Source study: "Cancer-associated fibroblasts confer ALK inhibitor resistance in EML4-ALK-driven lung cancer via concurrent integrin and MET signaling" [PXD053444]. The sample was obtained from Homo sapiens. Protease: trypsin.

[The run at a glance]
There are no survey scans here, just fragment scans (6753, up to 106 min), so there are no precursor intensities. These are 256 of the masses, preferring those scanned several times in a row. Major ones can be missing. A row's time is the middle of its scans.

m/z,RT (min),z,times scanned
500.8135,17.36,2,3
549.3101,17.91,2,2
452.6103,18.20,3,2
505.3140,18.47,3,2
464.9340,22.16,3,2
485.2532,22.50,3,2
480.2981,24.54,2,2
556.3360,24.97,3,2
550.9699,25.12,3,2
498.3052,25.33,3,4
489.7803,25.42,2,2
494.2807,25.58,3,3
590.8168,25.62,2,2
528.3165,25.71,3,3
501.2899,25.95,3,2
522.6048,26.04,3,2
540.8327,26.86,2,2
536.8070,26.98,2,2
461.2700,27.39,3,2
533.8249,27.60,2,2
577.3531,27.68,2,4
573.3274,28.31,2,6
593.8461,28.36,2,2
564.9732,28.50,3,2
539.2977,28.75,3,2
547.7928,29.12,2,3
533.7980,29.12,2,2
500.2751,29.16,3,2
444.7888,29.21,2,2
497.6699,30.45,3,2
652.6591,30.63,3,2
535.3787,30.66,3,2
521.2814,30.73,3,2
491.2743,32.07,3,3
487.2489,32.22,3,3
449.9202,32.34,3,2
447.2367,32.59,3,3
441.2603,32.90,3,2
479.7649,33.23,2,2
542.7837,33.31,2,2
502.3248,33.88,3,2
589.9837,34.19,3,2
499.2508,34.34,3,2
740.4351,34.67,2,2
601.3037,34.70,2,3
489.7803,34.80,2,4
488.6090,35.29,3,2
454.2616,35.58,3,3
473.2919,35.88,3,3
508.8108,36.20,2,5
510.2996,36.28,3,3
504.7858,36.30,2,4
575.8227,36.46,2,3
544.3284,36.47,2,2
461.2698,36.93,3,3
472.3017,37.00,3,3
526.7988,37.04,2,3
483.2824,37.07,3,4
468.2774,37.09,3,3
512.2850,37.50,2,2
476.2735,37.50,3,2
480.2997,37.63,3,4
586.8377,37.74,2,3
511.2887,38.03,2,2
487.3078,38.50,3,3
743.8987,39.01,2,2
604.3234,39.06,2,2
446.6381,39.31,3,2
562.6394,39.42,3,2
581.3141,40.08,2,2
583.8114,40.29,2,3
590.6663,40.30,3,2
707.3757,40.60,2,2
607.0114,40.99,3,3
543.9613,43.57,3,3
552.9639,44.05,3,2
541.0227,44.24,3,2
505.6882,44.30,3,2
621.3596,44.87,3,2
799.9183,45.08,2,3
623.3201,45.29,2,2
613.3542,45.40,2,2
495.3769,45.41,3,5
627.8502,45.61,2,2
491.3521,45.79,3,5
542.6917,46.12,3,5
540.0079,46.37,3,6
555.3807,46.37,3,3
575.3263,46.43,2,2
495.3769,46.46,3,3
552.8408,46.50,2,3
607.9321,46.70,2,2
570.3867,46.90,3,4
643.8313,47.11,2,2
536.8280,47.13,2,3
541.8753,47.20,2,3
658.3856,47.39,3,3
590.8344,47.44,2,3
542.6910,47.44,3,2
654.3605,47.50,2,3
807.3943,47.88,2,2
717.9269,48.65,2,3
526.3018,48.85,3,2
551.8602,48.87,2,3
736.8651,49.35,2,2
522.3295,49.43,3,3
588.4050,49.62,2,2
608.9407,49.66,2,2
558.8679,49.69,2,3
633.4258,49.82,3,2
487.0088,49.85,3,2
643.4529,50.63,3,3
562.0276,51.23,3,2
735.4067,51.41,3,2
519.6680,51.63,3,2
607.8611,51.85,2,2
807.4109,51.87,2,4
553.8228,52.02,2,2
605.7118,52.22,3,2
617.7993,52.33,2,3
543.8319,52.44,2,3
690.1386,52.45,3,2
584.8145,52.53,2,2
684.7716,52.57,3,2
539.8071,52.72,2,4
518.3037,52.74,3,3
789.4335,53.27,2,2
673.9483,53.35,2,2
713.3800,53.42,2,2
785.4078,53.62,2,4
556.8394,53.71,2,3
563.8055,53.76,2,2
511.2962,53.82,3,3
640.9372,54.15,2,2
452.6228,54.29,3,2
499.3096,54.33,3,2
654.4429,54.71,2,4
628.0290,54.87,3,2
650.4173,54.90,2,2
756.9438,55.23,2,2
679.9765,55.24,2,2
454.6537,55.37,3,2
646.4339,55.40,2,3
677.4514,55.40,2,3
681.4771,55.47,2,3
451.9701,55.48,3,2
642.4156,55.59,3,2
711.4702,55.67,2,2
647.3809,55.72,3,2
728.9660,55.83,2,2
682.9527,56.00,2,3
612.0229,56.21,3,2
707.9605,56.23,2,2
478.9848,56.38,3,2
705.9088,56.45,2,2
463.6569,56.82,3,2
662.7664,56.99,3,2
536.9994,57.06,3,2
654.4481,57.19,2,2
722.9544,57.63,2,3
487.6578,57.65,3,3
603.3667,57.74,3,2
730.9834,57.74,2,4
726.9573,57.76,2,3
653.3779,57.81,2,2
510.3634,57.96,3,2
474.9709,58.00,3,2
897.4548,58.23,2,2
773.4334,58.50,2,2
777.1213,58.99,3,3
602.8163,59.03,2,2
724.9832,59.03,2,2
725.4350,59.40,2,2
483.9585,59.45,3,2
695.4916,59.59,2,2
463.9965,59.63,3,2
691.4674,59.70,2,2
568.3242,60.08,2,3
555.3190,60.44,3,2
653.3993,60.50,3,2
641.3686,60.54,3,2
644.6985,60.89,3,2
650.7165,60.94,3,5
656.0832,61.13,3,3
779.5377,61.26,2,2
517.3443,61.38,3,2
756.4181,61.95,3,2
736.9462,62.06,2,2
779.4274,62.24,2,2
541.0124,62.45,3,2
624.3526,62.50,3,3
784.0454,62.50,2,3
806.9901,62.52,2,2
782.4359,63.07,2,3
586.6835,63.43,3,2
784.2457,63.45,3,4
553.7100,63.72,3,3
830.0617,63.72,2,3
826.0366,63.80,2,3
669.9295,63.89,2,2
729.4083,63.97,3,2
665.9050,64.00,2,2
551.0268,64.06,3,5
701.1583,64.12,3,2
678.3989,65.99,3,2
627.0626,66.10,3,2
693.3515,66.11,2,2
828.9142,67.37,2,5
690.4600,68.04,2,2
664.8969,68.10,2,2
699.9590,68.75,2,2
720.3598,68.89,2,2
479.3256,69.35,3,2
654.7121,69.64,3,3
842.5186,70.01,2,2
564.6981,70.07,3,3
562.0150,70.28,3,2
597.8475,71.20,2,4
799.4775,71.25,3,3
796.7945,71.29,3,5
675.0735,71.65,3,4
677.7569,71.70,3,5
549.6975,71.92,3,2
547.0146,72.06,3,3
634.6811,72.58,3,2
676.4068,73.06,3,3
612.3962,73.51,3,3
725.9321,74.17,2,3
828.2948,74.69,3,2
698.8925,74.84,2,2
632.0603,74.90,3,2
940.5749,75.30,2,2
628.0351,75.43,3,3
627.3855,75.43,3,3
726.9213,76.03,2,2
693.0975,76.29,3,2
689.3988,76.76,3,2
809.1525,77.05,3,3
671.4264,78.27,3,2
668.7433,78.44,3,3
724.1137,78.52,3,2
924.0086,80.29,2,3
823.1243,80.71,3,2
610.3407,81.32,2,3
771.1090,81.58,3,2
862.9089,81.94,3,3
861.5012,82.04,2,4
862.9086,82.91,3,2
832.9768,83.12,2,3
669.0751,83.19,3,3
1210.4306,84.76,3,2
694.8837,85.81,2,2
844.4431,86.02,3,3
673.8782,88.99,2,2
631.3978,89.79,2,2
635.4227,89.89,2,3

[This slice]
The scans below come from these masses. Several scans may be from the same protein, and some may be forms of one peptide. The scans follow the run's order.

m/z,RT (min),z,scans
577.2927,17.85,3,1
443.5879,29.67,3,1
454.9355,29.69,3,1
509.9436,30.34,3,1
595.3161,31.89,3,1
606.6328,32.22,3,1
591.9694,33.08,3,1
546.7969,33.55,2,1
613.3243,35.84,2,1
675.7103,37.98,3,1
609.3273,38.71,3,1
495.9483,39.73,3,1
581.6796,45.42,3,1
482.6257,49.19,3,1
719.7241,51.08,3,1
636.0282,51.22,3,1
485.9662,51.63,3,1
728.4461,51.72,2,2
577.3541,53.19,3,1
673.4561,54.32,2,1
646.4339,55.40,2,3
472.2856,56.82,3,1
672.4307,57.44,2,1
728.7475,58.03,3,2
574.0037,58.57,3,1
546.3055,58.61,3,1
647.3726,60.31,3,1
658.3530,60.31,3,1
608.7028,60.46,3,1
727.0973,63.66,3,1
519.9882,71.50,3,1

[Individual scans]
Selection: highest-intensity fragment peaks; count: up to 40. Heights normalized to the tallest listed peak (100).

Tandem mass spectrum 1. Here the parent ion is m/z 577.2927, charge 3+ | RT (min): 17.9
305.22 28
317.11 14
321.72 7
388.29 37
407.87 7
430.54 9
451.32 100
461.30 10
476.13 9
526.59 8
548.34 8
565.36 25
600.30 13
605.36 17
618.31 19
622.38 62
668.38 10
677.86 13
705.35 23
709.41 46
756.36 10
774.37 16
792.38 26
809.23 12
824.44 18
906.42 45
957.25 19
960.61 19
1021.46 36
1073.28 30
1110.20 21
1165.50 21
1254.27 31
Ranked matches: {"SRLSSSSSNDSGNK[+304.2071]": "99%"}
From: Neuroblast differentiation-associated protein AHNAK (AHNAK, Q09666)
Ions assigned: y1 = 451.32; y2 = 565.36; y3 = 622.38; y4 = 709.41; y5 = 824.44; b6 = 618.31; b7 = 705.35; b8 = 792.38; b9 = 906.42; b10 = 1021.46; b12 = 1165.50; y2-NH3 = 548.34; y3-NH3 = 605.36; b8-H2O = 774.37; cleaved tag = 305.22

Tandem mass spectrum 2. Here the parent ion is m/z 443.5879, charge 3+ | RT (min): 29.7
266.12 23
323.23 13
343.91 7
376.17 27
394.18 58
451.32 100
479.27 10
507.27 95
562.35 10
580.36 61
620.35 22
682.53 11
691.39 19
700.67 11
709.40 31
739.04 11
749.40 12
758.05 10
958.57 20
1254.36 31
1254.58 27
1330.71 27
Ranked matches: {"HQQLLEEK[+304.2071]": "99%"}
From: Myosin-10 (MYH10, P35580)
Ions assigned: y1 = 451.32; y2 = 580.36; y3 = 709.40; b2 = 266.12; b3 = 394.18; b4 = 507.27; b5 = 620.35; b6 = 749.40; y2-H2O = 562.35; y3-H2O = 691.39; b3-H2O = 376.17; a4 = 479.27

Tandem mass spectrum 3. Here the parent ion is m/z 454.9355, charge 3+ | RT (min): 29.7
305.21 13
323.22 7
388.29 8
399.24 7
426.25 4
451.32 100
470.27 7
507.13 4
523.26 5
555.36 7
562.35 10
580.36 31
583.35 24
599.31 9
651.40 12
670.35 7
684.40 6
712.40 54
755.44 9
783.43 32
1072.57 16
Ranked matches: {"LERLAEAEK[+304.2071]": "99%"}
From: Flotillin-1 (FLOT1, O75955)
Ions assigned: y1 = 451.32; y2 = 580.36; y3 = 651.40; b3 = 399.24; b5 = 583.35; b6 = 712.40; b7 = 783.43; y2-H2O = 562.35; a5 = 555.36; a6 = 684.40; a7 = 755.44; internal-ERLA = 470.27; cleaved tag = 305.21

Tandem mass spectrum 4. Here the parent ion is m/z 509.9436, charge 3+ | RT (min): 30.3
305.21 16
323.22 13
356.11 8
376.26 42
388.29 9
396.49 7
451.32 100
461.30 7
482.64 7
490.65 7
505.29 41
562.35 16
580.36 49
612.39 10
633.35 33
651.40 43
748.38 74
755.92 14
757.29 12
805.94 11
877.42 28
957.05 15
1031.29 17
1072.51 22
Ranked matches: {"[+304.2071]-AEQDEAEK[+304.2071]": "99%"}
From: Ribosome biogenesis regulatory protein homolog (RRS1, Q15050)
Ions assigned: y1 = 451.32; y2 = 580.36; y3 = 651.40; b1 = 376.26; b2 = 505.29; b3 = 633.35; b4 = 748.38; b5 = 877.42; y2-H2O = 562.35; cleaved tag = 305.21

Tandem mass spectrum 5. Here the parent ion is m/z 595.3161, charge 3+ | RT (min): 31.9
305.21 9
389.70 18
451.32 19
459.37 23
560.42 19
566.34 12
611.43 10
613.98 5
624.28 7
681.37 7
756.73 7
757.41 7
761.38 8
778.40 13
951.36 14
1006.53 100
Ranked matches: {"[+304.2071]-RSDDPVEDDK[+304.2071]": "90%"}
From: RNA-binding region-containing protein 3 (RNPC3, Q96LT9)
Ions assigned: y1 = 451.32; y2 = 566.34; y3 = 681.37; y6 = 1006.53; b4 = 778.40; b4²⁺ = 389.70; b4-NH3 = 761.38

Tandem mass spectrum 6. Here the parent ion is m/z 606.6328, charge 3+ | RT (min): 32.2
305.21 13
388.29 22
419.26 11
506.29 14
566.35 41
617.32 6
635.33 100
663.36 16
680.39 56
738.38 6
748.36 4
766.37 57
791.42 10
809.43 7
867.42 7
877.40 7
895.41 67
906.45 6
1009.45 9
Ranked matches: {"[+304.2071]-NSEMENENDK[+304.2071]": "99%"}
From: DCC-interacting protein 13-beta (APPL2, Q8NEU8)
Ions assigned: y2 = 566.35; y3 = 680.39; y4 = 809.43; b1 = 419.26; b2 = 506.29; b3 = 635.33; b4 = 766.37; b5 = 895.41; b6 = 1009.45; y3-NH3 = 663.36; y4-H2O = 791.42; y5-NH3 = 906.45; b3-H2O = 617.32; b4-H2O = 748.36; b5-H2O = 877.40; a4 = 738.38; a5 = 867.42; cleaved tag = 305.21

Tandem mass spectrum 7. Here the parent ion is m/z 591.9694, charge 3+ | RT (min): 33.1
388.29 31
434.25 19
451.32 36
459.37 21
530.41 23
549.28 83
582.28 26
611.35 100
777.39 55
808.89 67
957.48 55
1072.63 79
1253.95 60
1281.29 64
Ranked matches: {"[+304.2071]-EDLDRDDC[+57.0215]K[+304.2071]": "95%"}
From: Zinc finger protein GLI2 (GLI2, P10070)
Ions assigned: y1 = 451.32; y2 = 611.35; b1 = 434.25; b2 = 549.28; b4 = 777.39; b7²⁺ = 582.28

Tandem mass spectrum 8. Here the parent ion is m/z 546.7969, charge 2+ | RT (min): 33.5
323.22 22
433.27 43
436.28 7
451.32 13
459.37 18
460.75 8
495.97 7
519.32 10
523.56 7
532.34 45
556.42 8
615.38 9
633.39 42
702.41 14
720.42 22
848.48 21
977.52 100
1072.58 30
Ranked matches: {"[+304.2071]-QVTSQEP": "99%"}
From: Ubiquitin-conjugating enzyme E2 C (UBE2C, O00762)
Ions assigned: b1 = 433.27; b2 = 532.34; b3 = 633.39; b4 = 720.42; b5 = 848.48; b6 = 977.52; b3-H2O = 615.38; b4-H2O = 702.41

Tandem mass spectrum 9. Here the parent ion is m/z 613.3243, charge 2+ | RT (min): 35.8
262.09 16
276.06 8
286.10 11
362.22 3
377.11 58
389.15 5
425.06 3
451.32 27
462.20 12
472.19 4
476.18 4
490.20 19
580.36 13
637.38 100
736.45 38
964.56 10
Ranked matches: {"TC[+57.0215]DLVGEK[+304.2071]": "99%"}
From: Cation-dependent mannose-6-phosphate receptor (M6PR, P20645)
Ions assigned: y1 = 451.32; y2 = 580.36; y3 = 637.38; y4 = 736.45; y6 = 964.56; b2 = 262.09; b3 = 377.11; b4 = 490.20; b4-H2O = 472.19; a4 = 462.20; internal-C[+57.0215]D = 276.06; internal-C[+57.0215]DL = 389.15

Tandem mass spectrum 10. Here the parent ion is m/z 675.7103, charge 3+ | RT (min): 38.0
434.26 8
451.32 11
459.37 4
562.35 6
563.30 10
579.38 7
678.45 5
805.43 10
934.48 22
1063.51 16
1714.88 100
Ranked matches: {"[+304.2071]-EELEEEQRVQK[+304.2071]": "99%"}
From: Matrix-remodeling-associated protein 7 (MXRA7, P84157)
Ions assigned: y1 = 451.32; y2 = 579.38; y3 = 678.45; b1 = 434.26; b2 = 563.30; b4 = 805.43; b6 = 1063.51; y2-NH3 = 562.35

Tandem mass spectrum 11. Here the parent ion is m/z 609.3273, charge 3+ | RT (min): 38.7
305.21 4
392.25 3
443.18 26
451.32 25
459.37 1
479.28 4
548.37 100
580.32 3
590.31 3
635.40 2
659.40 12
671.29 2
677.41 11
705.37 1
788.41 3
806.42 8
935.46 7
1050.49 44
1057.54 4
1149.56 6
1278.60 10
Ranked matches: {"[+304.2071]-SSEPTEDVEPK[+304.2071]": "99%"}
From: Trans-Golgi network integral membrane protein 2 (TGOLN2, O43493)
Ions assigned: y1 = 451.32; y2 = 548.37; y3 = 677.41; b1 = 392.25; b2 = 479.28; b4 = 705.37; b5 = 806.42; b6 = 935.46; b7 = 1050.49; b8 = 1149.56; b9 = 1278.60; y3-H2O = 659.40; b3-H2O = 590.31; b5-H2O = 788.41; a3 = 580.32; internal-PTED = 443.18; internal-PTEDVE = 671.29; cleaved tag = 305.21

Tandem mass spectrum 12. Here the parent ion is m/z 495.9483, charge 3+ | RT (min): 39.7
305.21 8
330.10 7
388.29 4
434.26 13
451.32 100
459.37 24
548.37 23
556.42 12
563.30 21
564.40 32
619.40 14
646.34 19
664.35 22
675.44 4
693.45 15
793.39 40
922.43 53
Ranked matches: {"[+304.2071]-EETEELK[+304.2071]": "99%"}
From: X-ray repair cross-complementing protein 6 (XRCC6, P12956)
Ions assigned: y1 = 451.32; y2 = 564.40; y3 = 693.45; b1 = 434.26; b2 = 563.30; b3 = 664.35; b4 = 793.39; b5 = 922.43; y3-H2O = 675.44; b3-H2O = 646.34; cleaved tag = 305.21

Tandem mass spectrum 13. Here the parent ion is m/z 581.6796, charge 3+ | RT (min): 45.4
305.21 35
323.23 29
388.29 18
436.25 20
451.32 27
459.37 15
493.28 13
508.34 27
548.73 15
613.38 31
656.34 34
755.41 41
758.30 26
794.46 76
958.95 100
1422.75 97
Ranked matches: {"[+304.2071]-MGYVPGRGLGK[+304.2071]": "99%"}
From: Tuftelin-interacting protein 11 (TFIP11, Q9UBB9)
Ions assigned: y1 = 451.32; y2 = 508.34; b1 = 436.25; b2 = 493.28; b3 = 656.34; b4 = 755.41; cleaved tag = 305.21

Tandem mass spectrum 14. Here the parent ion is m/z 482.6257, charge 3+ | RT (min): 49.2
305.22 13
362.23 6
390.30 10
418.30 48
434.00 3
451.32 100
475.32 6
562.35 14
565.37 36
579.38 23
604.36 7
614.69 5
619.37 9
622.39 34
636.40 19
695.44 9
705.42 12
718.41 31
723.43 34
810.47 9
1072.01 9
Ranked matches: {"[+304.2071]-LFGTSGQK[+304.2071]": "99%"}
From: Epidermal growth factor receptor (EGFR, P00533)
Ions assigned: y1 = 451.32; y2 = 579.38; y3 = 636.40; b1 = 418.30; b2 = 565.37; b3 = 622.39; b4 = 723.43; b5 = 810.47; y2-NH3 = 562.35; y3-NH3 = 619.37; b4-H2O = 705.42; a1 = 390.30; a4 = 695.44

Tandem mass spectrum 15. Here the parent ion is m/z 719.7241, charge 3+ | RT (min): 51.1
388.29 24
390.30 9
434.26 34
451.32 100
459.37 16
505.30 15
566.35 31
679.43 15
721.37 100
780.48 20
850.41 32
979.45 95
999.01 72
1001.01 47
Ranked matches: {"[+304.2071]-EATDEELERTLDK[+304.2071]": "99%"}
From: Cullin-4A (CUL4A, Q13619)
Ions assigned: y1 = 451.32; y2 = 566.35; y3 = 679.43; y4 = 780.48; b1 = 434.26; b2 = 505.30; b4 = 721.37; b5 = 850.41; b6 = 979.45

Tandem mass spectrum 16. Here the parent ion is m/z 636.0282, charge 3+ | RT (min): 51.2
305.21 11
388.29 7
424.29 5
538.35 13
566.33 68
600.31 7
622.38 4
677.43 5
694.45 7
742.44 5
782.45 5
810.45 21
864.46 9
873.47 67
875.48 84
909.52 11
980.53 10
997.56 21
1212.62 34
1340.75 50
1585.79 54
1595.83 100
Ranked matches: {"[+304.2071]-FNPFVTSDRSK[+304.2071]": "99%"}
From: Ribosomal protein uL24-like (RPL26L1, Q9UNX3) (or a close relative)
Ions assigned: y2 = 538.35; y3 = 694.45; y6 = 997.56; y9 = 1340.75; b2 = 566.33; b4 = 810.45; b5 = 909.52; b8 = 1212.62; y3-NH3 = 677.43; y6-NH3 = 980.53; a1 = 424.29; a4 = 782.45; cleaved tag = 305.21

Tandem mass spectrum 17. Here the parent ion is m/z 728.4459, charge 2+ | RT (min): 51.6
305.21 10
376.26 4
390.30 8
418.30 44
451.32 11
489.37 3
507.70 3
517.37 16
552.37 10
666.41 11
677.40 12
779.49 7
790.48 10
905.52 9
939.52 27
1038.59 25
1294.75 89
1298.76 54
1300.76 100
Ranked matches: {"[+304.2071]-LVC[+57.0215]LNTK[+304.2071]": "99%"}
From: Prostaglandin G/H synthase 1 (PTGS1, P23219)
Ions assigned: y1 = 451.32; y2 = 552.37; y3 = 666.41; y4 = 779.49; y5 = 939.52; y6 = 1038.59; b1 = 418.30; b2 = 517.37; b3 = 677.40; b4 = 790.48; a1 = 390.30; a2 = 489.37; cleaved tag = 305.21

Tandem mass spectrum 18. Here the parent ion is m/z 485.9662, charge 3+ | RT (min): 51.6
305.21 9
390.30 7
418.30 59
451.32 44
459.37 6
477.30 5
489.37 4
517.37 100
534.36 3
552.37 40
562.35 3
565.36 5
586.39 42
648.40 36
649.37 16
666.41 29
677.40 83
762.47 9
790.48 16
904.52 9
Same neutral mass as scan 17, at another charge and at about the same time. The peaks in common include that scan's b1, b2, b3, b4, y1, y2 and y3.
Ranked matches: {"[+304.2071]-LVC[+57.0215]LNTK[+304.2071]": "99%"}
From: Prostaglandin G/H synthase 1 (PTGS1, P23219)
Ions assigned: y1 = 451.32; y2 = 552.37; y3 = 666.41; b1 = 418.30; b2 = 517.37; b3 = 677.40; b4 = 790.48; b5 = 904.52; y2-H2O = 534.36; y3-H2O = 648.40; y4-NH3 = 762.47; a1 = 390.30; a2 = 489.37; cleaved tag = 305.21

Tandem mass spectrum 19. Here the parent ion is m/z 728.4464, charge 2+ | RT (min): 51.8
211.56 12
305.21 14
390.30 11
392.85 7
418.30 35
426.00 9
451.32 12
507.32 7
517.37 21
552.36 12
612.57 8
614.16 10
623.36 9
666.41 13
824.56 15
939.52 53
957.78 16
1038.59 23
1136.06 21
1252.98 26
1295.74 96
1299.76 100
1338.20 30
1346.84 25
Same precursor as scan 17 and at about the same time. Recurring here: that scan's b1, b2, y1, y2, y3, y5 and y6.
Ranked matches: {"[+304.2071]-LVC[+57.0215]LNTK[+304.2071]": "95%"}
From: Prostaglandin G/H synthase 1 (PTGS1, P23219)
Ions assigned: y1 = 451.32; y2 = 552.36; y3 = 666.41; y5 = 939.52; y6 = 1038.59; b1 = 418.30; b2 = 517.37; a1 = 390.30; cleaved tag = 305.21

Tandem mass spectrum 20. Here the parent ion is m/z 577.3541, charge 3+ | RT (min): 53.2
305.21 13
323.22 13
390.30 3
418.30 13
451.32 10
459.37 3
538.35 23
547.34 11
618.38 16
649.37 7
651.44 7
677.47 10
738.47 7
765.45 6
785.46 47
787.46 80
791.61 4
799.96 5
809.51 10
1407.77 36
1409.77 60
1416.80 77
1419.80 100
Ranked matches: {"[+304.2071]-IEAFRASLSK[+304.2071]": "99%"}
From: Phosphoglycerate kinase 1 (PGK1, P00558) (or a close relative)
Ions assigned: y1 = 451.32; y2 = 538.35; y3 = 651.44; y4 = 738.47; y5 = 809.51; b1 = 418.30; b2 = 547.34; b3 = 618.38; b4 = 765.45; a1 = 390.30; cleaved tag = 305.21

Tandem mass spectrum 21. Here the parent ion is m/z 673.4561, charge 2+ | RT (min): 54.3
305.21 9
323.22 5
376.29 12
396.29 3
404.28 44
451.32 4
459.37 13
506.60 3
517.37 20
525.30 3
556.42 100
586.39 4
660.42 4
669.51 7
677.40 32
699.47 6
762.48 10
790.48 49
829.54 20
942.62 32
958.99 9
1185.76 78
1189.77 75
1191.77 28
Ranked matches: {"[+304.2071]-VIPLAPK[+304.2071]": "90%"}
From: Origin recognition complex subunit 1 (ORC1, Q13415)
Ions assigned: y1 = 451.32; y5 = 829.54; y6 = 942.62; b1 = 404.28; b2 = 517.37; a1 = 376.29; cleaved tag = 305.21

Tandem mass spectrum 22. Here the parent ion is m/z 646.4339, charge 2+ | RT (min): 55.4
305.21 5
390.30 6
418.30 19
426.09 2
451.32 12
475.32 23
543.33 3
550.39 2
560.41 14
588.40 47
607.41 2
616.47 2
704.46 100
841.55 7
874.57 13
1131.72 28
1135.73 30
Ranked matches: {"[+304.2071]-IGIPGVK[+304.2071]": "99%"}
From: Neuroblast differentiation-associated protein AHNAK (AHNAK, Q09666)
Ions assigned: y1 = 451.32; y2 = 550.39; y3 = 607.41; y4 = 704.46; y6 = 874.57; b1 = 418.30; b2 = 475.32; b3 = 588.40; b6 = 841.55; a1 = 390.30; a3 = 560.41; cleaved tag = 305.21

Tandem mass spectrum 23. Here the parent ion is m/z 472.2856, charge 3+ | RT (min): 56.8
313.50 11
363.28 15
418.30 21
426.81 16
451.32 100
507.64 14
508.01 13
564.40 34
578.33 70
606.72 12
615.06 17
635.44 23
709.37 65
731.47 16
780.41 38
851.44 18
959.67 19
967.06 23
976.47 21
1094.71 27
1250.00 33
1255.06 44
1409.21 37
Ranked matches: {"[+304.2071]-LC[+57.0215]MAALK[+304.2071]": "99%"}
From: Vitamin D-binding protein (GC, P02774)
Ions assigned: y1 = 451.32; y2 = 564.40; y3 = 635.44; b1 = 418.30; b2 = 578.33; b3 = 709.37; b4 = 780.41; b5 = 851.44

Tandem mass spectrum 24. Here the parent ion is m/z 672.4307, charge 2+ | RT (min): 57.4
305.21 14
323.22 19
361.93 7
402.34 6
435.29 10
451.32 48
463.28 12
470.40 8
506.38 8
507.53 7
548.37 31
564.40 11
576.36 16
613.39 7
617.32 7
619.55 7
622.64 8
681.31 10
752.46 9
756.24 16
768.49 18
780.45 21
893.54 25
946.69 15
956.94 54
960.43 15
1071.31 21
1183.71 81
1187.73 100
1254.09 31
Ranked matches: {"[+304.2071]-SALGFIK[+304.2071]": "90%"}
From: RRP12-like protein (RRP12, Q5JTH9)
Ions assigned: y1 = 451.32; y2 = 564.40; y4 = 768.49; b2 = 463.28; b3 = 576.36; b5 = 780.45; b6 = 893.54; a2 = 435.29; a3 = 548.37; a5 = 752.46; cleaved tag = 305.21

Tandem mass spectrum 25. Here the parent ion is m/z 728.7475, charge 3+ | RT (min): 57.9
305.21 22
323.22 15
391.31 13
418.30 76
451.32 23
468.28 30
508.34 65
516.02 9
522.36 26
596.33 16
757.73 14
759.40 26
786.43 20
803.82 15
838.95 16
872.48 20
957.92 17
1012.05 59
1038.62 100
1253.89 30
Ranked matches: {"[+304.2071]-YQYLLTGRVYDGK[+304.2071]": "99%"}
From: Metalloproteinase inhibitor 3 (TIMP3, P35625)
Ions assigned: y1 = 451.32; y2 = 508.34; y4 = 786.43; b1 = 468.28; b2 = 596.33; b3 = 759.40; b4 = 872.48; b11²⁺ = 838.95; cleaved tag = 305.21

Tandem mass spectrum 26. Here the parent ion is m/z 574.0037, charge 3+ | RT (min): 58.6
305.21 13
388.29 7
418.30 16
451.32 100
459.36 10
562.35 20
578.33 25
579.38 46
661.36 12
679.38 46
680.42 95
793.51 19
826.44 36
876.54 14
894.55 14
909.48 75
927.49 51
Ranked matches: {"[+304.2071]-LC[+57.0215]TFTITQK[+304.2071]": "99%"}
From: E3 ubiquitin-protein ligase UBR4 (UBR4, Q5T4S7)
Ions assigned: y1 = 451.32; y2 = 579.38; y3 = 680.42; y4 = 793.51; y5 = 894.55; b1 = 418.30; b2 = 578.33; b3 = 679.38; b4 = 826.44; b5 = 927.49; y2-NH3 = 562.35; y5-H2O = 876.54; b3-H2O = 661.36; b5-H2O = 909.48; cleaved tag = 305.21

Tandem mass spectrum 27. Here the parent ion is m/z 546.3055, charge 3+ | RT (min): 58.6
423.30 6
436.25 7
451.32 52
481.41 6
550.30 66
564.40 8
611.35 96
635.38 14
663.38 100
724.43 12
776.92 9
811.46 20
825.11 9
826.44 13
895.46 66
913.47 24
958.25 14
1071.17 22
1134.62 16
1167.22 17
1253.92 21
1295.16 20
Ranked matches: {"[+304.2071]-MNLYSLC[+57.0215]K[+304.2071]": "99%"}
From: Serine/threonine-protein kinase Nek7 (NEK7, Q8TDX7)
Ions assigned: y1 = 451.32; y2 = 611.35; y3 = 724.43; y4 = 811.46; b1 = 436.25; b2 = 550.30; b3 = 663.38; b4 = 826.44; b5 = 913.47; b5-H2O = 895.46; a3 = 635.38

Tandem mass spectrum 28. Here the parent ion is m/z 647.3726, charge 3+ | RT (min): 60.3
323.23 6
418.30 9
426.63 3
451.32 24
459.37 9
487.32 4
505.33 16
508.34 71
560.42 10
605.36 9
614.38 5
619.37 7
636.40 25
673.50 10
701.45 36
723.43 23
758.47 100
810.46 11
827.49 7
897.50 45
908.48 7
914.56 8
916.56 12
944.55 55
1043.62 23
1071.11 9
Ranked matches: {"[+304.2071]-LSPVGWVSSSQGK[+304.2071]": "99%"}
From: Cdc42 effector protein 1 (CDC42EP1, Q00587)
Ions assigned: y1 = 451.32; y2 = 508.34; y3 = 636.40; y4 = 723.43; y5 = 810.46; y6 = 897.50; b1 = 418.30; b2 = 505.33; b4 = 701.45; b5 = 758.47; b6 = 944.55; b7 = 1043.62; y3-NH3 = 619.37; b2-H2O = 487.32; a6 = 916.56

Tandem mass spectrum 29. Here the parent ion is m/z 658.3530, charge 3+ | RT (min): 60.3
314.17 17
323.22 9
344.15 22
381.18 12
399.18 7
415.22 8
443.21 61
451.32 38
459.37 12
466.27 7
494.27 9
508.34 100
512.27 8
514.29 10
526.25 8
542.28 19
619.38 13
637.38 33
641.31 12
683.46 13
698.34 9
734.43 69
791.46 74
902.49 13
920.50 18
Ranked matches: {"VDVEVPDVSLEGPEGK[+304.2071]": "99%"}
From: Neuroblast differentiation-associated protein AHNAK (AHNAK, Q09666)
Ions assigned: y1 = 451.32; y2 = 508.34; y3 = 637.38; y4 = 734.43; y5 = 791.46; y6 = 920.50; b3 = 314.17; b4 = 443.21; b5 = 542.28; y3-H2O = 619.38; y6-H2O = 902.49; a4 = 415.22; a5 = 514.29; internal-DVE = 344.15; internal-PDVS = 399.18; internal-PDVSL = 512.27; internal-PDVSLE = 641.31

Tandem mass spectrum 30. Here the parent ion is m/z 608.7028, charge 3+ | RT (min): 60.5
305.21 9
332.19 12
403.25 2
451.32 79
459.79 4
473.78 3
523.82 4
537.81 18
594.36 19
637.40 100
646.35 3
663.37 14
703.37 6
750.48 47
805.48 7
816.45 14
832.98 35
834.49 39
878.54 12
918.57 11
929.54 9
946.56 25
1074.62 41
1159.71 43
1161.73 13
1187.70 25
Ranked matches: {"[+304.2071]-RSDGLLQLWK[+304.2071]": "98%"}
From: Pleckstrin homology-like domain family A member 1 (PHLDA1, Q8WV24)
Ions assigned: y1 = 451.32; y2 = 637.40; y3 = 750.48; y4 = 878.54; y7 = 1161.73; b3 = 663.37; b3²⁺ = 332.19; b6 = 946.56; b6²⁺ = 473.78; b7 = 1074.62; b7²⁺ = 537.81; b8 = 1187.70; b8²⁺ = 594.36; b3-NH3 = 646.35; b4-NH3 = 703.37; b5-NH3 = 816.45; b6-NH3 = 929.54; a6 = 918.57; a8 = 1159.71; cleaved tag = 305.21

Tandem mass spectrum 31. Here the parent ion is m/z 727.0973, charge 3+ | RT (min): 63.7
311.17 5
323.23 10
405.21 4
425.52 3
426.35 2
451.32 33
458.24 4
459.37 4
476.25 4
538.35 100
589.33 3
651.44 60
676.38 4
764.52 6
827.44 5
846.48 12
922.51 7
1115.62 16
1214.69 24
Ranked matches: {"GLFSAITRPTAVNSLISK[+304.2071]": "99%"}
From: E3 UFM1-protein ligase 1 (UFL1, O94874)
Ions assigned: y1 = 451.32; y2 = 538.35; y3 = 651.44; y4 = 764.52; b4 = 405.21; b5 = 476.25; b6 = 589.33; b8 = 846.48; b11 = 1115.62; b12 = 1214.69; b5-H2O = 458.24

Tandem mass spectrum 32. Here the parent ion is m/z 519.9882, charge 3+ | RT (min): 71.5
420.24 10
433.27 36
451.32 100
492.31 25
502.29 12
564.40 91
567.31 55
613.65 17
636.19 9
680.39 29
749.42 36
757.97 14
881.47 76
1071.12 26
Ranked matches: {"[+304.2071]-DFISNLLK[+304.2071]": "99%"}
From: Myosin light chain kinase, smooth muscle (MYLK, Q15746)
Ions assigned: y1 = 451.32; y2 = 564.40; b1 = 420.24; b2 = 567.31; b3 = 680.39; b5 = 881.47; b4-H2O = 749.42

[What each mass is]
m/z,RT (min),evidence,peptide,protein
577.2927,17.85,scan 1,SRLSSSSSNDSGNK[+304.2071],AHNAK
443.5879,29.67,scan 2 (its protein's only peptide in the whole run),HQQLLEEK[+304.2071],MYH10 (rests on one peptide)
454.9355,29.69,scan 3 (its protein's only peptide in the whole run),LERLAEAEK[+304.2071],FLOT1 (rests on one peptide)
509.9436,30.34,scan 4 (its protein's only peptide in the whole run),[+304.2071]-AEQDEAEK[+304.2071],RRS1 (rests on one peptide)
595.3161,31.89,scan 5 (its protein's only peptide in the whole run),[+304.2071]-RSDDPVEDDK[+304.2071],RNPC3 (rests on one peptide)
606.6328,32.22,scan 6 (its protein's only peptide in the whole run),[+304.2071]-NSEMENENDK[+304.2071],APPL2 (rests on one peptide)
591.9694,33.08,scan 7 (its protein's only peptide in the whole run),[+304.2071]-EDLDRDDC[+57.0215]K[+304.2071],GLI2 (rests on one peptide)
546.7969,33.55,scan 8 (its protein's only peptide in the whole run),[+304.2071]-QVTSQEP,UBE2C (rests on one peptide)
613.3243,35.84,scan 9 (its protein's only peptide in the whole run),TC[+57.0215]DLVGEK[+304.2071],M6PR (rests on one peptide)
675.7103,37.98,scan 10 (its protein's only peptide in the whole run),[+304.2071]-EELEEEQRVQK[+304.2071],MXRA7 (rests on one peptide)
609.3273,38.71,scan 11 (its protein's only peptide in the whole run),[+304.2071]-SSEPTEDVEPK[+304.2071],TGOLN2 (rests on one peptide)
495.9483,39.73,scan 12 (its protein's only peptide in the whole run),[+304.2071]-EETEELK[+304.2071],XRCC6 (rests on one peptide)
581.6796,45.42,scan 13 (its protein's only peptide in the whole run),[+304.2071]-MGYVPGRGLGK[+304.2071],TFIP11 (rests on one peptide)
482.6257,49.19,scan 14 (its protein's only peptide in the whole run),[+304.2071]-LFGTSGQK[+304.2071],EGFR (rests on one peptide)
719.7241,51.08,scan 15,[+304.2071]-EATDEELERTLDK[+304.2071],CUL4A
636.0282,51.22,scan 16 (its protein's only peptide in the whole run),[+304.2071]-FNPFVTSDRSK[+304.2071],RPL26L1 (or a close relative) (rests on one peptide)
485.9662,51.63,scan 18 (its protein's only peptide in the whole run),[+304.2071]-LVC[+57.0215]LNTK[+304.2071],PTGS1 (rests on one peptide)
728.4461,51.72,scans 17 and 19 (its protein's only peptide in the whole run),[+304.2071]-LVC[+57.0215]LNTK[+304.2071],PTGS1 (rests on one peptide)
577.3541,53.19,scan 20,[+304.2071]-IEAFRASLSK[+304.2071],PGK1 (or a close relative)
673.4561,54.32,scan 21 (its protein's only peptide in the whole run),[+304.2071]-VIPLAPK[+304.2071],ORC1 (rests on one peptide)
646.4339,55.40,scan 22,[+304.2071]-IGIPGVK[+304.2071],AHNAK
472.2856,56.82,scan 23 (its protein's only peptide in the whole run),[+304.2071]-LC[+57.0215]MAALK[+304.2071],GC (rests on one peptide)
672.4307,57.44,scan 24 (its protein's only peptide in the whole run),[+304.2071]-SALGFIK[+304.2071],RRP12 (rests on one peptide)
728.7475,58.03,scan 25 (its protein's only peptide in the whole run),[+304.2071]-YQYLLTGRVYDGK[+304.2071],TIMP3 (rests on one peptide)
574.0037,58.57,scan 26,[+304.2071]-LC[+57.0215]TFTITQK[+304.2071],UBR4
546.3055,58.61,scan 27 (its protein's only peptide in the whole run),[+304.2071]-MNLYSLC[+57.0215]K[+304.2071],NEK7 (rests on one peptide)
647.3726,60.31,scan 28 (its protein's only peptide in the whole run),[+304.2071]-LSPVGWVSSSQGK[+304.2071],CDC42EP1 (rests on one peptide)
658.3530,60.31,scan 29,VDVEVPDVSLEGPEGK[+304.2071],AHNAK
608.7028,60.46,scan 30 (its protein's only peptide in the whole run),[+304.2071]-RSDGLLQLWK[+304.2071],PHLDA1 (rests on one peptide)
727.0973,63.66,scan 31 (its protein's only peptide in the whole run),GLFSAITRPTAVNSLISK[+304.2071],UFL1 (rests on one peptide)
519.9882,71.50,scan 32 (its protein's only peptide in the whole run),[+304.2071]-DFISNLLK[+304.2071],MYLK (rests on one peptide)

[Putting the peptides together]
- Scans 1, 22 and 29: 3 peptides of Neuroblast differentiation-associated protein AHNAK (AHNAK, Q09666). These scans cover residues 1290-1305, 5241-5247 and 5860-5873 of its 5890 residues.